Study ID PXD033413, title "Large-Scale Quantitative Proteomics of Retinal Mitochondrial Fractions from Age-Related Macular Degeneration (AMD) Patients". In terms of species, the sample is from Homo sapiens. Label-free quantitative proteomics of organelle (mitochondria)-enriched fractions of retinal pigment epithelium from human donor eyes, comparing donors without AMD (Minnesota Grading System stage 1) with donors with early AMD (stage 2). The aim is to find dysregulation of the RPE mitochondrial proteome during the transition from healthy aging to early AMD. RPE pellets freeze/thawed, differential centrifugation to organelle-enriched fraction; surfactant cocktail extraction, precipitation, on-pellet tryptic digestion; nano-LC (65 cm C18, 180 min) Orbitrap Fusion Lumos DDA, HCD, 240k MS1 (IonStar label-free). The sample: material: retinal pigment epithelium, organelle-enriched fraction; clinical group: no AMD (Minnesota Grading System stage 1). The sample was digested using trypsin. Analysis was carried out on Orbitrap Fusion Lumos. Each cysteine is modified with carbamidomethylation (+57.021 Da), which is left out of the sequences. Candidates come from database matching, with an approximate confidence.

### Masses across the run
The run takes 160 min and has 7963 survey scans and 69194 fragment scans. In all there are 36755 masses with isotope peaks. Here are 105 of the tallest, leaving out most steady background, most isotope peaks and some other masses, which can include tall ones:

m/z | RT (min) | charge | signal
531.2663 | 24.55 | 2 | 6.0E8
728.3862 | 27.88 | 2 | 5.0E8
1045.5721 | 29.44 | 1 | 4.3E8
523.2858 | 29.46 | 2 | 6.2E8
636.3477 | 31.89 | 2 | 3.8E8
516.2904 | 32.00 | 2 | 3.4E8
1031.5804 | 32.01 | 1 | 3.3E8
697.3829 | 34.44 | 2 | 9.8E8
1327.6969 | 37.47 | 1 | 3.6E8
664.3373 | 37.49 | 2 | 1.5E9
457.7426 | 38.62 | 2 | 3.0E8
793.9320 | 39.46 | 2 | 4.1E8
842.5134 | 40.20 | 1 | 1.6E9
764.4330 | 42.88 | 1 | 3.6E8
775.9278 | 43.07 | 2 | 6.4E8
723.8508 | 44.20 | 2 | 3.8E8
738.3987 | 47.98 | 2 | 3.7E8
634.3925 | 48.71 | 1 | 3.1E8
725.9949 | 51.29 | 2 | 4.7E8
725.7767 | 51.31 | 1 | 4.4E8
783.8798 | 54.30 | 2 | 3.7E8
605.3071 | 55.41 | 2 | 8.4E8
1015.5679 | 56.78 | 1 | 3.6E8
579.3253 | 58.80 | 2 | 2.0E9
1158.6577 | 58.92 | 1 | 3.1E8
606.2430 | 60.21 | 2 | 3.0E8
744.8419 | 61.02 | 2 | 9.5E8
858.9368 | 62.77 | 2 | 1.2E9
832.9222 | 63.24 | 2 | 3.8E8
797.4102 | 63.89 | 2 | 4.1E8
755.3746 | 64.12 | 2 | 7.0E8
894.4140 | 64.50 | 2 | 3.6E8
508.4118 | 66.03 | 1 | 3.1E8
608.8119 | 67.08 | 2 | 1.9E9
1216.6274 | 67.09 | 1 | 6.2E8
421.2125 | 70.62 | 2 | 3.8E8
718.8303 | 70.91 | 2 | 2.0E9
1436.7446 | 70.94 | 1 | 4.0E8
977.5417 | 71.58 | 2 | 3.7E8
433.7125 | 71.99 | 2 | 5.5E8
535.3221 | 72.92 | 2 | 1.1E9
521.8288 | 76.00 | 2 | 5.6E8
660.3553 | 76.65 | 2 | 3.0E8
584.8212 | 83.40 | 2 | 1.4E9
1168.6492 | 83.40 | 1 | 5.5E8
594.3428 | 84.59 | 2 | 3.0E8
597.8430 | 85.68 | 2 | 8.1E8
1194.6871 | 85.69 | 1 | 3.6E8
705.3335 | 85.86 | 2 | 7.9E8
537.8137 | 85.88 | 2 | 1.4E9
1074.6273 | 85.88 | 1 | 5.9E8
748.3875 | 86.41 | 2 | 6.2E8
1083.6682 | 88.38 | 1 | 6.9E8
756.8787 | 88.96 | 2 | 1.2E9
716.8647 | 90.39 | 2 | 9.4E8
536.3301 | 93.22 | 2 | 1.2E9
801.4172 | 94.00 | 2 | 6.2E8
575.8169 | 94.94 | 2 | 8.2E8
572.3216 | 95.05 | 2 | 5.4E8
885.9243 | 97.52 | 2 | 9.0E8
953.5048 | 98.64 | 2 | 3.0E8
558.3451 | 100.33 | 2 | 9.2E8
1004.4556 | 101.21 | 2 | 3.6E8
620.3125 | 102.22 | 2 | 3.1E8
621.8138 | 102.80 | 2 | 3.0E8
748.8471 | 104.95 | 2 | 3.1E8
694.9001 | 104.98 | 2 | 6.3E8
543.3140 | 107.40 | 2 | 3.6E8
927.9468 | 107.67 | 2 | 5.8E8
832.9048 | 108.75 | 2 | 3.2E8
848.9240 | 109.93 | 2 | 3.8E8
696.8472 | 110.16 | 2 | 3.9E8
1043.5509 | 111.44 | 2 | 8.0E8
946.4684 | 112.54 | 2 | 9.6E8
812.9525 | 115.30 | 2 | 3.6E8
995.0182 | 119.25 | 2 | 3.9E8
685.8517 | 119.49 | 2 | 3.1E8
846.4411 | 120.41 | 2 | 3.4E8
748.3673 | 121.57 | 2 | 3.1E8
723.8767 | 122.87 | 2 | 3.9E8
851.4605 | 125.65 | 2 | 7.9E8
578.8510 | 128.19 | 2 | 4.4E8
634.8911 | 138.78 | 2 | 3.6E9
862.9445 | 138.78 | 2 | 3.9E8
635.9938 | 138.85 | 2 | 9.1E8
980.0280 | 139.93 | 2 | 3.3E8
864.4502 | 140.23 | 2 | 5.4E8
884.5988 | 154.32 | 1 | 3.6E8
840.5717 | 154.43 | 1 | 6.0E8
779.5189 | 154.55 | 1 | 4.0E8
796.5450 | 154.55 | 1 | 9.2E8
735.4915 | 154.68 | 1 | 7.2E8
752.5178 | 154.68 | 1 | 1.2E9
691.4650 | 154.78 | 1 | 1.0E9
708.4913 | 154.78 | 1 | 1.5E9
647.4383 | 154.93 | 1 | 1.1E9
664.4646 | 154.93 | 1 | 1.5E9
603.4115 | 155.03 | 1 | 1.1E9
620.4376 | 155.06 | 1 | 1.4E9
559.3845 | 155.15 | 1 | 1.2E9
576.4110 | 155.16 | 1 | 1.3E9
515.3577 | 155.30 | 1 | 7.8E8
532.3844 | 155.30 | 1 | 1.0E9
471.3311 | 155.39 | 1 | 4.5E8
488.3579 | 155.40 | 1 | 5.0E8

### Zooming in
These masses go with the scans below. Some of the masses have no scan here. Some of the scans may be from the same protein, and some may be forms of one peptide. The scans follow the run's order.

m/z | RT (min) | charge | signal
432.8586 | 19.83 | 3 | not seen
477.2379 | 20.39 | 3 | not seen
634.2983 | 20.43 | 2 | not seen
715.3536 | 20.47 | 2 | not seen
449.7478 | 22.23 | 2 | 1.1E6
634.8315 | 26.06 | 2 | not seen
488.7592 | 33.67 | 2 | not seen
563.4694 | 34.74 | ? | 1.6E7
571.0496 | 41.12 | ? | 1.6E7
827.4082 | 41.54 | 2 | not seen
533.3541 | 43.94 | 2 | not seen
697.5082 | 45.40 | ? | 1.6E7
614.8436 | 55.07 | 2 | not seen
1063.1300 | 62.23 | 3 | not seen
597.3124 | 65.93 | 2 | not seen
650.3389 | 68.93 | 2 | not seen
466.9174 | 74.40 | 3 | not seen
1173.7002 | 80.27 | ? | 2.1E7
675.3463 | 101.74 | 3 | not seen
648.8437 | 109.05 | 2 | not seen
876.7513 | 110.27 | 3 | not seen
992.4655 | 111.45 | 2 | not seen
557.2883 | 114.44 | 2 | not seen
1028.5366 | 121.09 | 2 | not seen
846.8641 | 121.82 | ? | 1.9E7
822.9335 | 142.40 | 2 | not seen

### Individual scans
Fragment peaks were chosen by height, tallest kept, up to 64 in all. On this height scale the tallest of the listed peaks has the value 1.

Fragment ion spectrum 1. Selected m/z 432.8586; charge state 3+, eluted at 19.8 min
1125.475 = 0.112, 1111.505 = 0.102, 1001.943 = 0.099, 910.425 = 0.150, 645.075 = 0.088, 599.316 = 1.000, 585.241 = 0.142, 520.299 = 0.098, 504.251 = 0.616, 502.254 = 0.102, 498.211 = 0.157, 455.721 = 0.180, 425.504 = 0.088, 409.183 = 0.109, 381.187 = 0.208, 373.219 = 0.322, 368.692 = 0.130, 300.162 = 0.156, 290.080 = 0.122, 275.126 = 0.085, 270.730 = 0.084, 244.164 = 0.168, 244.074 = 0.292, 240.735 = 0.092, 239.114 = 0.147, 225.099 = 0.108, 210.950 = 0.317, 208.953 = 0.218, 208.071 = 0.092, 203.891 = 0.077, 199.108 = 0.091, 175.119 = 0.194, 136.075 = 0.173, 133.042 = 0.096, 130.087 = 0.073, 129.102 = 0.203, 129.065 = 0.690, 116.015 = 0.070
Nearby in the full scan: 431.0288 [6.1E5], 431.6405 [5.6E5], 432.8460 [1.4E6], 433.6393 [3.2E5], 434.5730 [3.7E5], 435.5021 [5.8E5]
Identified fragments: 175.119 y1 | 373.219 y3 | 502.254 y4 | 599.316 y5 | 300.162 y5^2 | 368.692 y6^2 | 910.425 y8 | 455.721 y8^2 | 504.251 y9^2 | 290.080 b2 | 199.108 internal PT | 225.099 internal SH | 409.183 internal PSSH | 133.042 imm. C(cam)
Assignment: ECPSSHPEPTR
Probability correct: 99%
Protein: Phosphatidylinositol 4-phosphate 3-kinase C2 domain-containing subunit alpha (PIK3C2A, O00443)

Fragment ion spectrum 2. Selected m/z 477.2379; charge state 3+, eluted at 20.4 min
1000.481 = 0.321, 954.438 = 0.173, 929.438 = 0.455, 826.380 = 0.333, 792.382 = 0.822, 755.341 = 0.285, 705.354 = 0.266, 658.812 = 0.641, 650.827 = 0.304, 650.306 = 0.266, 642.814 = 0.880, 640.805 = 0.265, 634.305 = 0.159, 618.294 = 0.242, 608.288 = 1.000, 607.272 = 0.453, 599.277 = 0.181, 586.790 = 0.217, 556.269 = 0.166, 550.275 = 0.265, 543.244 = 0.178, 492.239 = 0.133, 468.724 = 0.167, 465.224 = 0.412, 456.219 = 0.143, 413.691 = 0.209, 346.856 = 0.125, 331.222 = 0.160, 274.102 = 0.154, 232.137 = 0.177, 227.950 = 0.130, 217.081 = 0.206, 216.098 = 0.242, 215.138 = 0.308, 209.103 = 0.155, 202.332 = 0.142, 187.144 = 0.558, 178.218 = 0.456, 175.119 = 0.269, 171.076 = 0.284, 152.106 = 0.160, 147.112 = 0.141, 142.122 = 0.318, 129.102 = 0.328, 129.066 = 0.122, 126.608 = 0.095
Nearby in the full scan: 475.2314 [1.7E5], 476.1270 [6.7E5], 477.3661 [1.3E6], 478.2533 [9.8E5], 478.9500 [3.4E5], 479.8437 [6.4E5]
Identified fragments: 175.119 y1 | 705.354 y6 | 792.382 y7 | 929.438 y8 | 465.224 y8^2 | 1000.481 y9 | 608.288 y11^2 | 658.812 y12^2 | 215.138 b2 | 456.219 y8-18^2 | 599.277 y11-18^2 | 187.144 a2 | 209.103 internal AH | 216.098 internal SQ
Assignment: LTSQAHSSNTVER
Probability correct: 99%
Protein: AP-4 complex subunit epsilon-1 (AP4E1, Q9UPM8)

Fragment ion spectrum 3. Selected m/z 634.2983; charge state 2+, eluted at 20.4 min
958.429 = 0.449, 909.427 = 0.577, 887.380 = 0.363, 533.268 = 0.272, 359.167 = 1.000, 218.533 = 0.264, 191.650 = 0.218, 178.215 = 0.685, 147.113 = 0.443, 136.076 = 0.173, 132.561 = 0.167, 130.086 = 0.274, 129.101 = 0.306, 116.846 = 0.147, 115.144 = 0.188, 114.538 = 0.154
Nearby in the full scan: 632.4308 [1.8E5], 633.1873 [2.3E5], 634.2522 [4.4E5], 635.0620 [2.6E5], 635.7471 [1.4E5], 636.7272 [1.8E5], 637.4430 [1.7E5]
Identified fragments: 147.113 y1 | 909.427 y9 | 359.167 b3 | 887.380 b9 | 958.429 b10 | 129.101 y1-18 | 130.086 y1-17 | 136.076 imm. Y
Assignment: RSDPGTSGEAYK
Probability correct: 90%
Protein: Presenilin-associated rhomboid-like protein, mitochondrial (PARL, Q9H300)

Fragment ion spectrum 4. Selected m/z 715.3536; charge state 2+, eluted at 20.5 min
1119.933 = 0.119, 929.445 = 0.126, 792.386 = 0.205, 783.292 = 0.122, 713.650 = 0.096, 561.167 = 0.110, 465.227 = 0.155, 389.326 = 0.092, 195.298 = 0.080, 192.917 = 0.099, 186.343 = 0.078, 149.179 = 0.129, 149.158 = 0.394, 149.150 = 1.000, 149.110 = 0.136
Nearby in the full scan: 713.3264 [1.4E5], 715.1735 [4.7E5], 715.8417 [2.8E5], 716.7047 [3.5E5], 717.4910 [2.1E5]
Same neutral mass as scan 2, in a different charge state and at about the same time. The peaks in common include that scan's y7, y8 and y8^2.
Identified fragments: 792.386 y7 | 929.445 y8 | 465.227 y8^2
Assignment: LTSQAHSSNTVER
Probability correct: 60%
Protein: AP-4 complex subunit epsilon-1 (AP4E1, Q9UPM8), if the peptide is right

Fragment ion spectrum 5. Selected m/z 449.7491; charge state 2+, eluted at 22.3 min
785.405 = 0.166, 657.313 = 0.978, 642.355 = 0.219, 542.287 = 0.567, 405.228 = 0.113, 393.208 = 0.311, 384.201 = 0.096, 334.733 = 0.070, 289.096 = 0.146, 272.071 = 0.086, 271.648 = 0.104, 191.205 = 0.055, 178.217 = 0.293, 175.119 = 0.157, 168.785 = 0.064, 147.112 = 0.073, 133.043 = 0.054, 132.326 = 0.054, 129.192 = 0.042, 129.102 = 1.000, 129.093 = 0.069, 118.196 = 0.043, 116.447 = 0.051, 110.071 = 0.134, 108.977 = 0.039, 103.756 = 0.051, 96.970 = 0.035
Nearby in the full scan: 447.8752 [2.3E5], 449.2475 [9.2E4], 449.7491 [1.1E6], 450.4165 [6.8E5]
Identified fragments: 175.119 y1 | 405.228 y3 | 542.287 y4 | 271.648 y4^2 | 657.313 y5 | 785.405 y6 | 393.208 y6^2 | 384.201 y6-18^2 | 110.071 imm. H
Assignment: LKDHMVR
Probability correct: 99%
Protein: Protein unc-13 homolog B (UNC13B, O14795) (or a close relative)

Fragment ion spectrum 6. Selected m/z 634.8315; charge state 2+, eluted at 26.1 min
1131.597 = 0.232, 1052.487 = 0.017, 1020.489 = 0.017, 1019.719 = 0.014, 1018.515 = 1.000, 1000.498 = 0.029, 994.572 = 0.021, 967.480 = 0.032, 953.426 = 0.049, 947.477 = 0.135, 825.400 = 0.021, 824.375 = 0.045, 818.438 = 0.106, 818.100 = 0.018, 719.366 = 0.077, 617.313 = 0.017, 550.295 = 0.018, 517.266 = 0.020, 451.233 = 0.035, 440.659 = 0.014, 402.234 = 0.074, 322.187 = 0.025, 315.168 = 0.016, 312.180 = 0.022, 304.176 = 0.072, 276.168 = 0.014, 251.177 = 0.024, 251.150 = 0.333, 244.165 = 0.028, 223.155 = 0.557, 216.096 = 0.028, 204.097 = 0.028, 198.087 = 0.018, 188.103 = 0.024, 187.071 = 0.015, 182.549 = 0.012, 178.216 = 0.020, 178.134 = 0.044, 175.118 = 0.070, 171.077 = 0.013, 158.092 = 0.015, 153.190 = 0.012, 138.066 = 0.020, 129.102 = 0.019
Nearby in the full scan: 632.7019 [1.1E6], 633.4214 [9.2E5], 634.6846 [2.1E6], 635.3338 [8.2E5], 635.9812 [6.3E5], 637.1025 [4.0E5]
Identified fragments: 175.118 y1 | 276.168 y2 | 719.366 y6 | 818.438 y7 | 947.477 y8 | 1018.515 y9 | 1131.597 y10 | 251.150 b2 | 322.187 b3 | 451.233 b4 | 550.295 b5 | 158.092 y1-17 | 1000.498 y9-18 | 304.176 b3-18 | 223.155 a2
Assignment: HIAEVSQEVTR
Probability correct: 99%
Protein: Syntaxin-binding protein 1 (STXBP1, P61764)
Likely interfering peptide: NTVEGYSDPTGK [z=2] - 216.096 b2 | 315.168 b3 | 402.234 y4 | 824.375 y8 | 953.426 y9 | 1052.487 y10

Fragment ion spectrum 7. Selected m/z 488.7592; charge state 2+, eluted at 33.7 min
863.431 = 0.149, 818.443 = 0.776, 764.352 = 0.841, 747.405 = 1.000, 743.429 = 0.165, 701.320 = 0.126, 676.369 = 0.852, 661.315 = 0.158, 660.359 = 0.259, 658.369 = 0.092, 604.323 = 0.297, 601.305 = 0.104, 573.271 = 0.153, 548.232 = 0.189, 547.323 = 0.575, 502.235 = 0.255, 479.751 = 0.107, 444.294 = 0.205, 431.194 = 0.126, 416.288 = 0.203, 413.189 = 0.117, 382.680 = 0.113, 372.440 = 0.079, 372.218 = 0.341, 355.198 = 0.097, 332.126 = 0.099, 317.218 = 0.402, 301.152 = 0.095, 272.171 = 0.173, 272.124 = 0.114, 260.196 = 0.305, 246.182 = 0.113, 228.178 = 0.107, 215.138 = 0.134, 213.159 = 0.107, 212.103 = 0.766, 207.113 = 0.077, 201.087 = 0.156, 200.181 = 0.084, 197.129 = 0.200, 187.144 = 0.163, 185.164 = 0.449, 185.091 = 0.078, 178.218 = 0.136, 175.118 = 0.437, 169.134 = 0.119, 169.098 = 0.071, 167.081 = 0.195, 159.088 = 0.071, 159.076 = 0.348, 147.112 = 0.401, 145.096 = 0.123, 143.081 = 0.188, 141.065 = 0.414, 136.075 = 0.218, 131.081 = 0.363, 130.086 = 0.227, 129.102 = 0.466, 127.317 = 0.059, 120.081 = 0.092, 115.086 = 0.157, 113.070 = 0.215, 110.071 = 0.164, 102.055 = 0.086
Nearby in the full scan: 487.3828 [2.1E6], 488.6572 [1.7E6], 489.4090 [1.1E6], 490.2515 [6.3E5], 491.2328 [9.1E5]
Identified fragments: 147.112 y1 | 246.182 y2 | 317.218 y3 | 416.288 y4 | 547.323 y5 | 676.369 y6 | 747.405 y7 | 818.443 y8 | 159.076 b2 | 301.152 b4 | 129.102 y1-18 | 130.086 y1-17 | 141.065 b2-18 | 212.103 b3-18 | 131.081 a2 | 479.751 precursor-18^2 | 115.086 internal AA-28 | 143.081 internal AA | 201.087 internal AE | 272.124 internal AAE | 332.126 internal AEM | 431.194 internal AEMV | 102.055 imm. E
Assignment: GTAAEMVAVK
Probability correct: 99%
Protein: Sec1 family domain-containing protein 1 (SCFD1, Q8WVM8)

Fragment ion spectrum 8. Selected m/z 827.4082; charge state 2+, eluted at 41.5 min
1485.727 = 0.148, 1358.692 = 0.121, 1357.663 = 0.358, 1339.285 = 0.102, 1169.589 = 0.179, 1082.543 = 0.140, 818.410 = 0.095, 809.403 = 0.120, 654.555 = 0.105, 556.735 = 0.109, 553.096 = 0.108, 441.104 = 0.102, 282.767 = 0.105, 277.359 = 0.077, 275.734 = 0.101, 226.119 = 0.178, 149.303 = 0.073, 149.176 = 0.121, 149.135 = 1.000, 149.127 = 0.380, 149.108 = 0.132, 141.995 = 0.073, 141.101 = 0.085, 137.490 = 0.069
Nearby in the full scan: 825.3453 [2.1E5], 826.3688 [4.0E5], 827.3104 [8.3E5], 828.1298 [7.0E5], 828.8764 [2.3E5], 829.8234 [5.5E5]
Identified fragments: 1082.543 y10 | 1169.589 y11 | 1357.663 y13 | 1485.727 y14 | 141.101 a2 | 818.410 precursor-18^2
Assignment: APQSTSTTTLASTMTR
Probability correct: 90%
Protein: Low-density lipoprotein receptor-related protein 8 (LRP8, Q14114)

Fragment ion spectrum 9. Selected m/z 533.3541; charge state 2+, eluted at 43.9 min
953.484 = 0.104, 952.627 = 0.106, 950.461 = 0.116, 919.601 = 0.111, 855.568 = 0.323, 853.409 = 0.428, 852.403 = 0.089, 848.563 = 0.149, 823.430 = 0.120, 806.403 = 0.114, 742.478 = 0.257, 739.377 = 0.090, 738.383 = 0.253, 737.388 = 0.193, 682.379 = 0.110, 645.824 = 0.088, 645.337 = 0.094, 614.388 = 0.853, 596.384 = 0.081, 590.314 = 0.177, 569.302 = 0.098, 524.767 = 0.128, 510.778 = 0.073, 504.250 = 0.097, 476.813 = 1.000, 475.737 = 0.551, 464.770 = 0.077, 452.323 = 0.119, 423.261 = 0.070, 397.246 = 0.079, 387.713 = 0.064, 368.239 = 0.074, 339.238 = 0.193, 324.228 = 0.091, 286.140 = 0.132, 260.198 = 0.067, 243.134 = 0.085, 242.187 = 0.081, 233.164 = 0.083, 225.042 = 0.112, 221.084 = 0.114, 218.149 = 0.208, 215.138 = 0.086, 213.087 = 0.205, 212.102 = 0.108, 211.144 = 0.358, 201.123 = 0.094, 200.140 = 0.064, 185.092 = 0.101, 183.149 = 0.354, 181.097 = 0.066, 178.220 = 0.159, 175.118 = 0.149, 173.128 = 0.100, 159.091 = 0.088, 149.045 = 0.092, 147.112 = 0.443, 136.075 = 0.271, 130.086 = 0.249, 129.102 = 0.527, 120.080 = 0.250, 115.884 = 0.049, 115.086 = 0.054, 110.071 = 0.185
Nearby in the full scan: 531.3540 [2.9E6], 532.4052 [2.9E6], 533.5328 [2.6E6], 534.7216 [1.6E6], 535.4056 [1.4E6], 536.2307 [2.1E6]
Identified fragments: 147.112 y1 | 218.149 y2 | 614.388 y6 | 742.478 y7 | 855.568 y8 | 952.627 y9 | 476.813 y9^2 | 211.144 b2 | 324.228 b3 | 452.323 b4 | 848.563 b8 | 919.601 b9 | 129.102 y1-18 | 130.086 y1-17 | 200.140 y2-18 | 201.123 y2-17 | 596.384 y6-18 | 183.149 a2 | 185.092 internal PS | 242.187 internal LK | 339.238 internal PLK | 397.246 internal PSLV
Assignment: LPLKPSLVAK
Probability correct: 99%
Protein: Phosphatidylinositol 4-phosphate 3-kinase C2 domain-containing subunit alpha (PIK3C2A, O00443)

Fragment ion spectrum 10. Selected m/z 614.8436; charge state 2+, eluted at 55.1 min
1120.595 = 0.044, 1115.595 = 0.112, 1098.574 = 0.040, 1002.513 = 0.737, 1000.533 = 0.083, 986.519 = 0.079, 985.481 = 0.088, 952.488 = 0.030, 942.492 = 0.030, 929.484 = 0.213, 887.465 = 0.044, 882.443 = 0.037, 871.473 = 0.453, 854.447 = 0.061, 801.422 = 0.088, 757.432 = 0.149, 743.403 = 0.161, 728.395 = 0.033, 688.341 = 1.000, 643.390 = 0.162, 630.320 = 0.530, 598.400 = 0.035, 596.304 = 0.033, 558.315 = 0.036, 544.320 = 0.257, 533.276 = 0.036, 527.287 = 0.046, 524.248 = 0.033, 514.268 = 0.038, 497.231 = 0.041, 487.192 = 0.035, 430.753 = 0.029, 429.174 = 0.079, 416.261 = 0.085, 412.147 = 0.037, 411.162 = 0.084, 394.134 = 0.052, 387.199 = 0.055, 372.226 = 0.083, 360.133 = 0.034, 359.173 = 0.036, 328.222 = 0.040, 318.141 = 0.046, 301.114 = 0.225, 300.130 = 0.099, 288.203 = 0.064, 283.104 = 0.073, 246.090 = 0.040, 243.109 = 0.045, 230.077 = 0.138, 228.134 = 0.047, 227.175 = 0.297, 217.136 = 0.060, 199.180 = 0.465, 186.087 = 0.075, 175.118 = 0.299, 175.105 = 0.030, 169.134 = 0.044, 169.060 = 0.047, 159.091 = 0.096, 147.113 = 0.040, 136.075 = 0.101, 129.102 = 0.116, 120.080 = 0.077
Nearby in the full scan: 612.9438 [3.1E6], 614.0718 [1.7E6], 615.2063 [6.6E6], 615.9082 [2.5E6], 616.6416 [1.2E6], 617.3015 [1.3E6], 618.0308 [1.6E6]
Identified fragments: 175.118 y1 | 288.203 y2 | 416.261 y3 | 544.320 y4 | 643.390 y5 | 757.432 y6 | 871.473 y7 | 1002.513 y8 | 1115.595 y9 | 227.175 b2 | 527.287 y4-17 | 854.447 y7-17 | 985.481 y8-17 | 1098.574 y9-17 | 199.180 a2 | 228.134 internal VQ | 246.090 internal MN | 359.173 internal LMN | 360.133 internal MNN
Assignment: ILMNNVQQLR
Probability correct: 99%
Protein: Protein unc-13 homolog B (UNC13B, O14795)

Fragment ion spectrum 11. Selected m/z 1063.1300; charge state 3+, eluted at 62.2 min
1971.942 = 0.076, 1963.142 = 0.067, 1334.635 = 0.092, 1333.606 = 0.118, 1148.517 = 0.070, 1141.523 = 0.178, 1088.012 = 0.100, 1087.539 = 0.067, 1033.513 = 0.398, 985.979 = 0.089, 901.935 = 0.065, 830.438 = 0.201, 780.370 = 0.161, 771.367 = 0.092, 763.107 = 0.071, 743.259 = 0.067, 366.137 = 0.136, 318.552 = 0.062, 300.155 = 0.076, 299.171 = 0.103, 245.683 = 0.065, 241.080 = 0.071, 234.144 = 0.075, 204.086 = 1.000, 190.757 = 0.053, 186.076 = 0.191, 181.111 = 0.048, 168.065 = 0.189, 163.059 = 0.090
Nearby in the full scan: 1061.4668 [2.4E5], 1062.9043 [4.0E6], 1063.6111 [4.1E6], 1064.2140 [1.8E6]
Identified fragments: 234.144 y2 | 830.438 y9 | 780.370 y15^2 | 299.171 b3 | 1141.523 b10 | 771.367 y15-18^2 | 168.065 ox HexNAc-2H2O | 186.076 ox HexNAc-H2O | 204.086 ox HexNAc | 366.137 ox HexHexNAc | 985.979 Y0^2 | 1087.539 Y1^2 | 300.155 internal GLE
Assignment: LQGLENWGQDPGVSAN[+1216.4229]ASK
Probability correct: 90%
Protein: Pre-B-cell leukemia transcription factor-interacting protein 1 (PBXIP1, Q96AQ6)

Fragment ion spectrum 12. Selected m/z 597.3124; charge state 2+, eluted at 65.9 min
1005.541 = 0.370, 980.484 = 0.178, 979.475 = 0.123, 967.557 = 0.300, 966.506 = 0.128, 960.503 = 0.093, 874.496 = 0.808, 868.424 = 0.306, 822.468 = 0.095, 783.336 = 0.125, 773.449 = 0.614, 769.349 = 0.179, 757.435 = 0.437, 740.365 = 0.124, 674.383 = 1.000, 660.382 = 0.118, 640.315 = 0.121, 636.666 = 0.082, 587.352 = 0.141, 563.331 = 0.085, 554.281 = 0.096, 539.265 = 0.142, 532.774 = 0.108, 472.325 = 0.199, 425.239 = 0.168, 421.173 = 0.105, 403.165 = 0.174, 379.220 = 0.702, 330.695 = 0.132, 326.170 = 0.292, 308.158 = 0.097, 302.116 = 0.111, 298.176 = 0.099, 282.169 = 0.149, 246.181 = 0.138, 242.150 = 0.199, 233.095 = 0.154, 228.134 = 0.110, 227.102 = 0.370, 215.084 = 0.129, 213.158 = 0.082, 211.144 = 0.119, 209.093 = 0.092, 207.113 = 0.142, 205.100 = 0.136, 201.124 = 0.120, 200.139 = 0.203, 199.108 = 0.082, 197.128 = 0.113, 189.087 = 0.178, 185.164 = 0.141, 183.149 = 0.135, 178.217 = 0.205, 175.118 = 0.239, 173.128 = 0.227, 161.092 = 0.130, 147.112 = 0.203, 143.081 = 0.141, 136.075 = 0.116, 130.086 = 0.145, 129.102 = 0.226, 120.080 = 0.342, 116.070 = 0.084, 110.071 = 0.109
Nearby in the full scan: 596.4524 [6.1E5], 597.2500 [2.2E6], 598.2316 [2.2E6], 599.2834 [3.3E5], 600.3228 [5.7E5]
Identified fragments: 175.118 y1 | 472.325 y4 | 587.352 y5 | 674.383 y6 | 773.449 y7 | 874.496 y8 | 1005.541 y9 | 189.087 b2 | 421.173 b4 | 302.116 b3-18 | 403.165 b4-18 | 161.092 a2
Assignment: STMTVSDAILR
Probability correct: 99%
Protein: Sorting nexin-11 (SNX11, Q9Y5W9)

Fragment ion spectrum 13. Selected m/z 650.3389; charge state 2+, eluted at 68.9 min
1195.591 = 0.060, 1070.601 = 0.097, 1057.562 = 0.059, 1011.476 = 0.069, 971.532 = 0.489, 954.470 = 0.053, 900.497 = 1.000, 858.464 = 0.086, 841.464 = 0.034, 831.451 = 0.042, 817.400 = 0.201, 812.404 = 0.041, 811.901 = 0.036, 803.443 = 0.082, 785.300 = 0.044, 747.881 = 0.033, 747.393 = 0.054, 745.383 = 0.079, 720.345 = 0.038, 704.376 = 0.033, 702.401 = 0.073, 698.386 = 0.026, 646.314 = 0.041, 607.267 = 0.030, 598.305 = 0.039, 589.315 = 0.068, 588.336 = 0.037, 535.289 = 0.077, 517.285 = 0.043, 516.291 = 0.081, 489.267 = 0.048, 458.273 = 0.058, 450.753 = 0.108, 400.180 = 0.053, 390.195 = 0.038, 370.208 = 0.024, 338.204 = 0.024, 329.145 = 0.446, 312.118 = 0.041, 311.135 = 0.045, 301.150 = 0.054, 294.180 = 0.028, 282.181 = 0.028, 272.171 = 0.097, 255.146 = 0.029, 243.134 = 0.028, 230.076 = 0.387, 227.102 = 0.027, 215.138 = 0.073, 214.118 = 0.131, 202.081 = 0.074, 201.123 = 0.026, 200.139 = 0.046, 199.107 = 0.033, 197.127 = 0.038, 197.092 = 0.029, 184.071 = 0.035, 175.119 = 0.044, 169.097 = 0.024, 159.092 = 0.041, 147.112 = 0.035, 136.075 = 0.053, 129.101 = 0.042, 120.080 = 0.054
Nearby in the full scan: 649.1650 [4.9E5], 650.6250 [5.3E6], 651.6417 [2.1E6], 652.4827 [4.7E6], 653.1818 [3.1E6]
Identified fragments: 175.119 y1 | 272.171 y2 | 458.273 y4 | 589.315 y5 | 702.401 y6 | 803.443 y7 | 900.497 y8 | 450.753 y8^2 | 971.532 y9 | 1070.601 y10 | 230.076 b2 | 329.145 b3 | 400.180 b4 | 255.146 y2-17 | 311.135 b3-18 | 312.118 b3-17 | 1011.476 b10-17 | 202.081 a2 | 301.150 a3 | 169.097 internal AP | 197.127 internal VP | 199.107 internal PT | 215.138 internal TL
Assignment: NDVAPTLMSVPR
Probability correct: 99%
Protein: Cadherin-1 (CDH1, P12830)

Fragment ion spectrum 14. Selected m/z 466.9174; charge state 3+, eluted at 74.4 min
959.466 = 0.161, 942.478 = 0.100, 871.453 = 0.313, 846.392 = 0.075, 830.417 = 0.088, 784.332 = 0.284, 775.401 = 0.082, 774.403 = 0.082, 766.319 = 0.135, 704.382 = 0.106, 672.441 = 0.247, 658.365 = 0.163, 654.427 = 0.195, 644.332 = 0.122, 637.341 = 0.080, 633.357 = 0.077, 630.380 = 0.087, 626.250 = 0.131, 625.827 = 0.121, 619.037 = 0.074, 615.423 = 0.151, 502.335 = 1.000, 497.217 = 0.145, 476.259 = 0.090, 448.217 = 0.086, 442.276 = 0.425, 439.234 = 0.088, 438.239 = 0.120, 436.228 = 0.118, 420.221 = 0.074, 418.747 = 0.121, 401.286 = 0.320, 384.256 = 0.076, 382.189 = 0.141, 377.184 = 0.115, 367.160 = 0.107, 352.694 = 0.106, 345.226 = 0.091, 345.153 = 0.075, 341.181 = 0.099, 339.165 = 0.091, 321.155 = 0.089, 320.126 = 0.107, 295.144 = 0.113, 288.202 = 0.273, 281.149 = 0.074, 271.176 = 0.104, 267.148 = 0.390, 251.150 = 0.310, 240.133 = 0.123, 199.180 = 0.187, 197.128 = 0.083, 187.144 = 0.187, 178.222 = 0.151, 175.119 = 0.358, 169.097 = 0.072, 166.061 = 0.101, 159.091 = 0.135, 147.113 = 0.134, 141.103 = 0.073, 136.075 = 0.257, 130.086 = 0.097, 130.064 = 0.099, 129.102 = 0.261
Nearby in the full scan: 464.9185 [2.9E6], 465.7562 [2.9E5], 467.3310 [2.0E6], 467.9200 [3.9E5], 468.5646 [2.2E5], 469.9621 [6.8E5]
Identified fragments: 175.119 y1 | 288.202 y2 | 401.286 y3 | 502.335 y4 | 615.423 y5 | 672.441 y6 | 251.150 b2 | 382.189 b3 | 497.217 b4 | 784.332 b7 | 271.176 y2-17 | 384.256 y3-17 | 654.427 y6-18 | 766.319 b7-18
Assignment: IHMDETGLTILR
Probability correct: 99%
Protein: Protein unc-13 homolog B (UNC13B, O14795)
Likely interfering peptide: LSRPGFWDPIGR [z=3] - 345.226 y3 | 442.276 y4 | 658.365 b6 | 959.466 b8

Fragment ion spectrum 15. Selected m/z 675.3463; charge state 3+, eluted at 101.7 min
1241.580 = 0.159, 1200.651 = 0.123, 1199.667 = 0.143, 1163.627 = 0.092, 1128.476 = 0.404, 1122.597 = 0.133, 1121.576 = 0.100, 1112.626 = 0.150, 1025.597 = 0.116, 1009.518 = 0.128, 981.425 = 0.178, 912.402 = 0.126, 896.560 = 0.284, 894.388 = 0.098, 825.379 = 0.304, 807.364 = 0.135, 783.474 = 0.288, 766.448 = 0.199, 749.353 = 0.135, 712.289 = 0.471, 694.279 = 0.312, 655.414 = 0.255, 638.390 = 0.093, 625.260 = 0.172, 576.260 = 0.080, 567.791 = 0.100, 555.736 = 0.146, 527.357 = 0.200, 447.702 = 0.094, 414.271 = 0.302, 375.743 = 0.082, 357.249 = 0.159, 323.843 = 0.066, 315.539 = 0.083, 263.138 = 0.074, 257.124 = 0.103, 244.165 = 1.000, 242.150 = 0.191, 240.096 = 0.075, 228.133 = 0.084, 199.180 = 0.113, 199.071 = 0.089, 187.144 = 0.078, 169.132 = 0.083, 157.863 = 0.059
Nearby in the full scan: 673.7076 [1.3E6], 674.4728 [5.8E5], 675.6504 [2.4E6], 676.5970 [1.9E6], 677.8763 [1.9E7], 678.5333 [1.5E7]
Identified fragments: 244.165 y2 | 357.249 y3 | 414.271 y4 | 527.357 y5 | 655.414 y6 | 783.474 y7 | 896.560 y8 | 1025.597 y9 | 1112.626 y10 | 1199.667 y11 | 625.260 b6 | 712.289 b7 | 825.379 b8 | 912.402 b9 | 1128.476 b11 | 1241.580 b12 | 749.353 b14^2 | 638.390 y6-17 | 766.448 y7-17 | 694.279 b7-18 | 807.364 b8-18 | 894.388 b9-18 | 447.702 b9-18^2 | 981.425 b10-18 | 555.736 b11-18^2 | 242.150 internal LQ | 257.124 internal QQ
Assignment: HSVDGESLSSELQQLGLPK
Probability correct: 99%
Protein: COMM domain-containing protein 4 (COMMD4, Q9H0A8)

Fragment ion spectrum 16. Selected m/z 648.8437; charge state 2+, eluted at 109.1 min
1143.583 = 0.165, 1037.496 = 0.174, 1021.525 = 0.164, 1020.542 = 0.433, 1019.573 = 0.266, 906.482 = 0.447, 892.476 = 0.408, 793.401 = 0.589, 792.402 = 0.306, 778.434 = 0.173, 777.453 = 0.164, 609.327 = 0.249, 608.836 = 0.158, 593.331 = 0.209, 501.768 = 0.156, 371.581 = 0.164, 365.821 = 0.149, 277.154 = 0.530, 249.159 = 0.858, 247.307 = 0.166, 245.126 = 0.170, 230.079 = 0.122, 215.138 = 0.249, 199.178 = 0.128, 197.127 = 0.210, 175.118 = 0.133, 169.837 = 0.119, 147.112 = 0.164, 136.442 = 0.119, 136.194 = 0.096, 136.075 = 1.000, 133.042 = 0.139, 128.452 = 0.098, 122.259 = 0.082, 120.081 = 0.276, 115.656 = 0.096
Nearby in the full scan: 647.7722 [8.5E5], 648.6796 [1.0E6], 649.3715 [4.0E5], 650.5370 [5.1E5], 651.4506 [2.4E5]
Identified fragments: 147.112 y1 | 593.331 y5 | 777.453 y7 | 892.476 y8 | 1020.542 y9 | 277.154 b2 | 1037.496 b9 | 501.768 y9-18^2 | 249.159 a2 | 120.081 imm. F | 136.075 imm. Y
Assignment: YLQDALGEFIK
Probability correct: 99%
Protein: Disabled homolog 2-interacting protein (DAB2IP, Q5VWQ8)

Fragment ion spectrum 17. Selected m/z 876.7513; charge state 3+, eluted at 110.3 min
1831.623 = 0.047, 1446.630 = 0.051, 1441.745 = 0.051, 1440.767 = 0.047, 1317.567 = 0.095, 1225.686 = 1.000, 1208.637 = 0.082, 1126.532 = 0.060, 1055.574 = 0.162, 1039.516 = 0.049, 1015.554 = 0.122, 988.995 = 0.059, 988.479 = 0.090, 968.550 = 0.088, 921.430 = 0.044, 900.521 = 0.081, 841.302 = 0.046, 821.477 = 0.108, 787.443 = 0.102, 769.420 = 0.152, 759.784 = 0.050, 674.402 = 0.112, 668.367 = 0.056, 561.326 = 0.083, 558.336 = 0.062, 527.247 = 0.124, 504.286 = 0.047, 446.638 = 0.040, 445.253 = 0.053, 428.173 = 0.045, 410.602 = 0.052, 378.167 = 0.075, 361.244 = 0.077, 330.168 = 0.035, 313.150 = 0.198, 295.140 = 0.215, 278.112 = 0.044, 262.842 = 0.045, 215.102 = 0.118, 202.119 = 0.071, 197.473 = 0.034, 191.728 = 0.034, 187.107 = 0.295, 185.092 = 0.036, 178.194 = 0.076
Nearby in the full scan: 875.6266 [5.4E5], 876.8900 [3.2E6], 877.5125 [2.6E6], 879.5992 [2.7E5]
Identified fragments: 361.244 y3 | 561.326 y5 | 674.402 y6 | 821.477 y7 | 968.550 y8 | 1055.574 y9 | 988.479 y17^2 | 215.102 b2 | 378.167 b3 | 1317.567 b12 | 187.107 a2
Assignment: DVYSSTPTHDDVQQSFFLAETLK
Probability correct: 90%
Protein: Mannosyl-oligosaccharide 1,2-alpha-mannosidase IB (MAN1A2, O60476)
Likely interfering peptide: VDPSQPIDLTQLVNGR [z=2] - 445.253 y4 | 527.247 b5 | 558.336 y5 | 787.443 y7 | 900.521 y8 | 1015.554 y9 | 1225.686 y11

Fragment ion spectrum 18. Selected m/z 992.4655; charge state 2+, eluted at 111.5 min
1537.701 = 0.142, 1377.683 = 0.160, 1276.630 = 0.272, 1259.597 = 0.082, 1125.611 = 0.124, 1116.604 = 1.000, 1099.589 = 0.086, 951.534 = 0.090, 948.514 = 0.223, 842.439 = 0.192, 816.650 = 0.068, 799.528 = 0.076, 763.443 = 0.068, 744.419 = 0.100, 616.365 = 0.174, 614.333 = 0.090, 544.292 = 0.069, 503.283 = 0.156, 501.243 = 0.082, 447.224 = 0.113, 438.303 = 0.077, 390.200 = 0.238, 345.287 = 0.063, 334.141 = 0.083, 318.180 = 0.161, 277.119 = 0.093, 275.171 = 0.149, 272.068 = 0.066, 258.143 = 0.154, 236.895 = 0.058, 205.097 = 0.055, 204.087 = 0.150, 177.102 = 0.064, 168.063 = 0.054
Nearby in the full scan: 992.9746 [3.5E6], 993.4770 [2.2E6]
Identified fragments: 275.171 y2 | 390.200 y3 | 503.283 y4 | 616.365 y5 | 744.419 y6 | 948.514 y8 | 1116.604 y10 | 1276.630 y11 | 1377.683 y12 | 1537.701 y13 | 318.180 b3 | 447.224 b4 | 258.143 y2-17 | 1099.589 y10-17 | 1259.597 y11-17 | 177.102 internal GF-28 | 205.097 internal GF | 277.119 internal FE | 334.141 internal GFE | 501.243 internal PAGFQ | 614.333 internal PAGFQL
Assignment: IGFECTCPAGFQLLDQK
Probability correct: 99%
Protein: Low-density lipoprotein receptor-related protein 8 (LRP8, Q14114)

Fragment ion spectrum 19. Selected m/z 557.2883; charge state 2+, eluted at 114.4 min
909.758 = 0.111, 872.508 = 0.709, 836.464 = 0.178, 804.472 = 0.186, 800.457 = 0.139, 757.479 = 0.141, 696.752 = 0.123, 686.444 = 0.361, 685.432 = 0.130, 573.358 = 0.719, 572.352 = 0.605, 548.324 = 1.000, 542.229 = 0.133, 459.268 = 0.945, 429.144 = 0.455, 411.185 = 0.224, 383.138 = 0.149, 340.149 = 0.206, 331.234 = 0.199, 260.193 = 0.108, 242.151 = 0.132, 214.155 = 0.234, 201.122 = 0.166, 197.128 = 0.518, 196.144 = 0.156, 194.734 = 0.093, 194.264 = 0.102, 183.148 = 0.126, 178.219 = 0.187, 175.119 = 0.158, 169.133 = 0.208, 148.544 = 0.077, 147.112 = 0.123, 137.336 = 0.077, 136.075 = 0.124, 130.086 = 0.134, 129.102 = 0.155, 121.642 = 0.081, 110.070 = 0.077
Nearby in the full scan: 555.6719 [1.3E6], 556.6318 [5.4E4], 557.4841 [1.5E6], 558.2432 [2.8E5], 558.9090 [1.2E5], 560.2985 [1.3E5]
Identified fragments: 175.119 y1 | 459.268 y4 | 572.352 y5 | 685.432 y6 | 800.457 y7 | 429.144 b4 | 542.229 b5
Assignment: [-17.0265]-QMADILGQVR
Probability correct: 99%
Protein: Protein unc-13 homolog B (UNC13B, O14795)

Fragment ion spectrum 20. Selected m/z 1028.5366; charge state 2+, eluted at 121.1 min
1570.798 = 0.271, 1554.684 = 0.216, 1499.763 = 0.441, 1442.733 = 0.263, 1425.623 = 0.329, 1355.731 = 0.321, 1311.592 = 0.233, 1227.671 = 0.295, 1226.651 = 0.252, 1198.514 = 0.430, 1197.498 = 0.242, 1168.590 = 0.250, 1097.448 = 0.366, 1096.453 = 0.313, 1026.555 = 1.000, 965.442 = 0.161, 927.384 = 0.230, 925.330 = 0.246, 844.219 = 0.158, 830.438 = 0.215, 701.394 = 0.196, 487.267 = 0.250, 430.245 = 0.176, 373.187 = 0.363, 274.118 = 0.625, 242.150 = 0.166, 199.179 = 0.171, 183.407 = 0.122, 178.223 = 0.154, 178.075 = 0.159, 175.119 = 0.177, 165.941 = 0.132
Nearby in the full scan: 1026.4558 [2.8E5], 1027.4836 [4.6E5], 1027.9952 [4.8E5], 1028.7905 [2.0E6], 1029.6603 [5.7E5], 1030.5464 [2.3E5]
Identified fragments: 175.119 y1 | 430.245 y4 | 487.267 y5 | 701.394 y7 | 830.438 y8 | 1026.555 y10 | 1355.731 y13 | 1442.733 y14 | 1499.763 y15 | 1570.798 y16 | 274.118 b2 | 373.187 b3 | 1226.651 b12 | 242.150 internal LAG
Assignment: SWVLAGSESLPVETLGPASR
Probability correct: 99%
Protein: Pre-B-cell leukemia transcription factor-interacting protein 1 (PBXIP1, Q96AQ6)

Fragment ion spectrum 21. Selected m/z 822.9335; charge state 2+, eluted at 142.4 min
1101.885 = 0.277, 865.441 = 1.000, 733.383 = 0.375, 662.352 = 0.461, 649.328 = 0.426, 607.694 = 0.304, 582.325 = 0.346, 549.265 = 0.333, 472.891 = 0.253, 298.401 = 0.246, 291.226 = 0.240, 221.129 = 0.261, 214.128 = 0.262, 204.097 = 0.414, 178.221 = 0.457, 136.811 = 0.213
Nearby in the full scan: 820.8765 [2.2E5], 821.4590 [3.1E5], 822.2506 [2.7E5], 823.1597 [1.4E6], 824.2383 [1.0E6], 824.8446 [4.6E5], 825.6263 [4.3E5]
Identified fragments: 204.097 y2 | 582.325 y6 | 865.441 y9 | 649.328 b6-18 | 221.129 a2 | 549.265 internal PEGPPA
Assignment: TFFASLLPEGPPAIAN
Probability correct: 60%
Protein: Homocysteine-responsive endoplasmic reticulum-resident ubiquitin-like domain member 1 protein (HERPUD1, Q15011), if the peptide is right

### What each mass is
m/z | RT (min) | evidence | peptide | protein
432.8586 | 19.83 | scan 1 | ECPSSHPEPTR | PIK3C2A
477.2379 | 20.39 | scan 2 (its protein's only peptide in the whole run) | LTSQAHSSNTVER | AP4E1 (rests on one peptide)
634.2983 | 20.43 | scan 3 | RSDPGTSGEAYK | PARL
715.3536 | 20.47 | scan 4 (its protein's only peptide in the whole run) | LTSQAHSSNTVER (uncertain) | AP4E1, if the peptide is right (rests on one peptide)
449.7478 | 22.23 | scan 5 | LKDHMVR | UNC13B (or a close relative)
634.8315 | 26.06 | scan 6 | HIAEVSQEVTR | STXBP1
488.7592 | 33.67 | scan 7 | GTAAEMVAVK | SCFD1
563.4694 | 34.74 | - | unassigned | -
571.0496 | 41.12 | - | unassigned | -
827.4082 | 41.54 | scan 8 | APQSTSTTTLASTMTR | LRP8
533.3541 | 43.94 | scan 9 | LPLKPSLVAK | PIK3C2A
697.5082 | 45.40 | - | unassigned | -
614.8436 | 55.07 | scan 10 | ILMNNVQQLR | UNC13B
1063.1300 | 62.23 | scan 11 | LQGLENWGQDPGVSAN[+1216.4229]ASK | PBXIP1
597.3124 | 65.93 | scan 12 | STMTVSDAILR | SNX11
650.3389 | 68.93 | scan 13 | NDVAPTLMSVPR | CDH1
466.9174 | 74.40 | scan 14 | IHMDETGLTILR | UNC13B
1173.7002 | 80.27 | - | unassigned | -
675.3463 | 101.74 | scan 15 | HSVDGESLSSELQQLGLPK | COMMD4
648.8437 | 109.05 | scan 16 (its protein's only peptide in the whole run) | YLQDALGEFIK | DAB2IP (rests on one peptide)
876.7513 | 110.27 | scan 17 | DVYSSTPTHDDVQQSFFLAETLK | MAN1A2
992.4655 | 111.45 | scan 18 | IGFECTCPAGFQLLDQK | LRP8
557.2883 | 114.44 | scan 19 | [-17.0265]-QMADILGQVR | UNC13B
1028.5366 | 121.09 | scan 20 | SWVLAGSESLPVETLGPASR | PBXIP1
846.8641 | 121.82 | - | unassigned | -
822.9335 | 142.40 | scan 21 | TFFASLLPEGPPAIAN (uncertain) | HERPUD1, if the peptide is right

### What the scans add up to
- Scans 1 and 9: 2 peptides of Phosphatidylinositol 4-phosphate 3-kinase C2 domain-containing subunit alpha (PIK3C2A, O00443). These scans cover residues 12-22 and 1093-1102 of its 1686 residues.
- Scans 5, 10, 14 and 19: 4 peptides of Protein unc-13 homolog B (UNC13B, O14795). These scans cover residues 1172-1181, 1236-1245, 1335-1341 and 1552-1563 of its 1591 residues. 1 of the peptides could also come from a close relative.
- Scans 8 and 18: 2 peptides of Low-density lipoprotein receptor-related protein 8 (LRP8, Q14114). These scans cover residues 356-372 and 737-752 of its 963 residues.
- Scans 11 and 20: 2 peptides of Pre-B-cell leukemia transcription factor-interacting protein 1 (PBXIP1, Q96AQ6). These scans cover residues 10-29 and 440-458 of its 731 residues.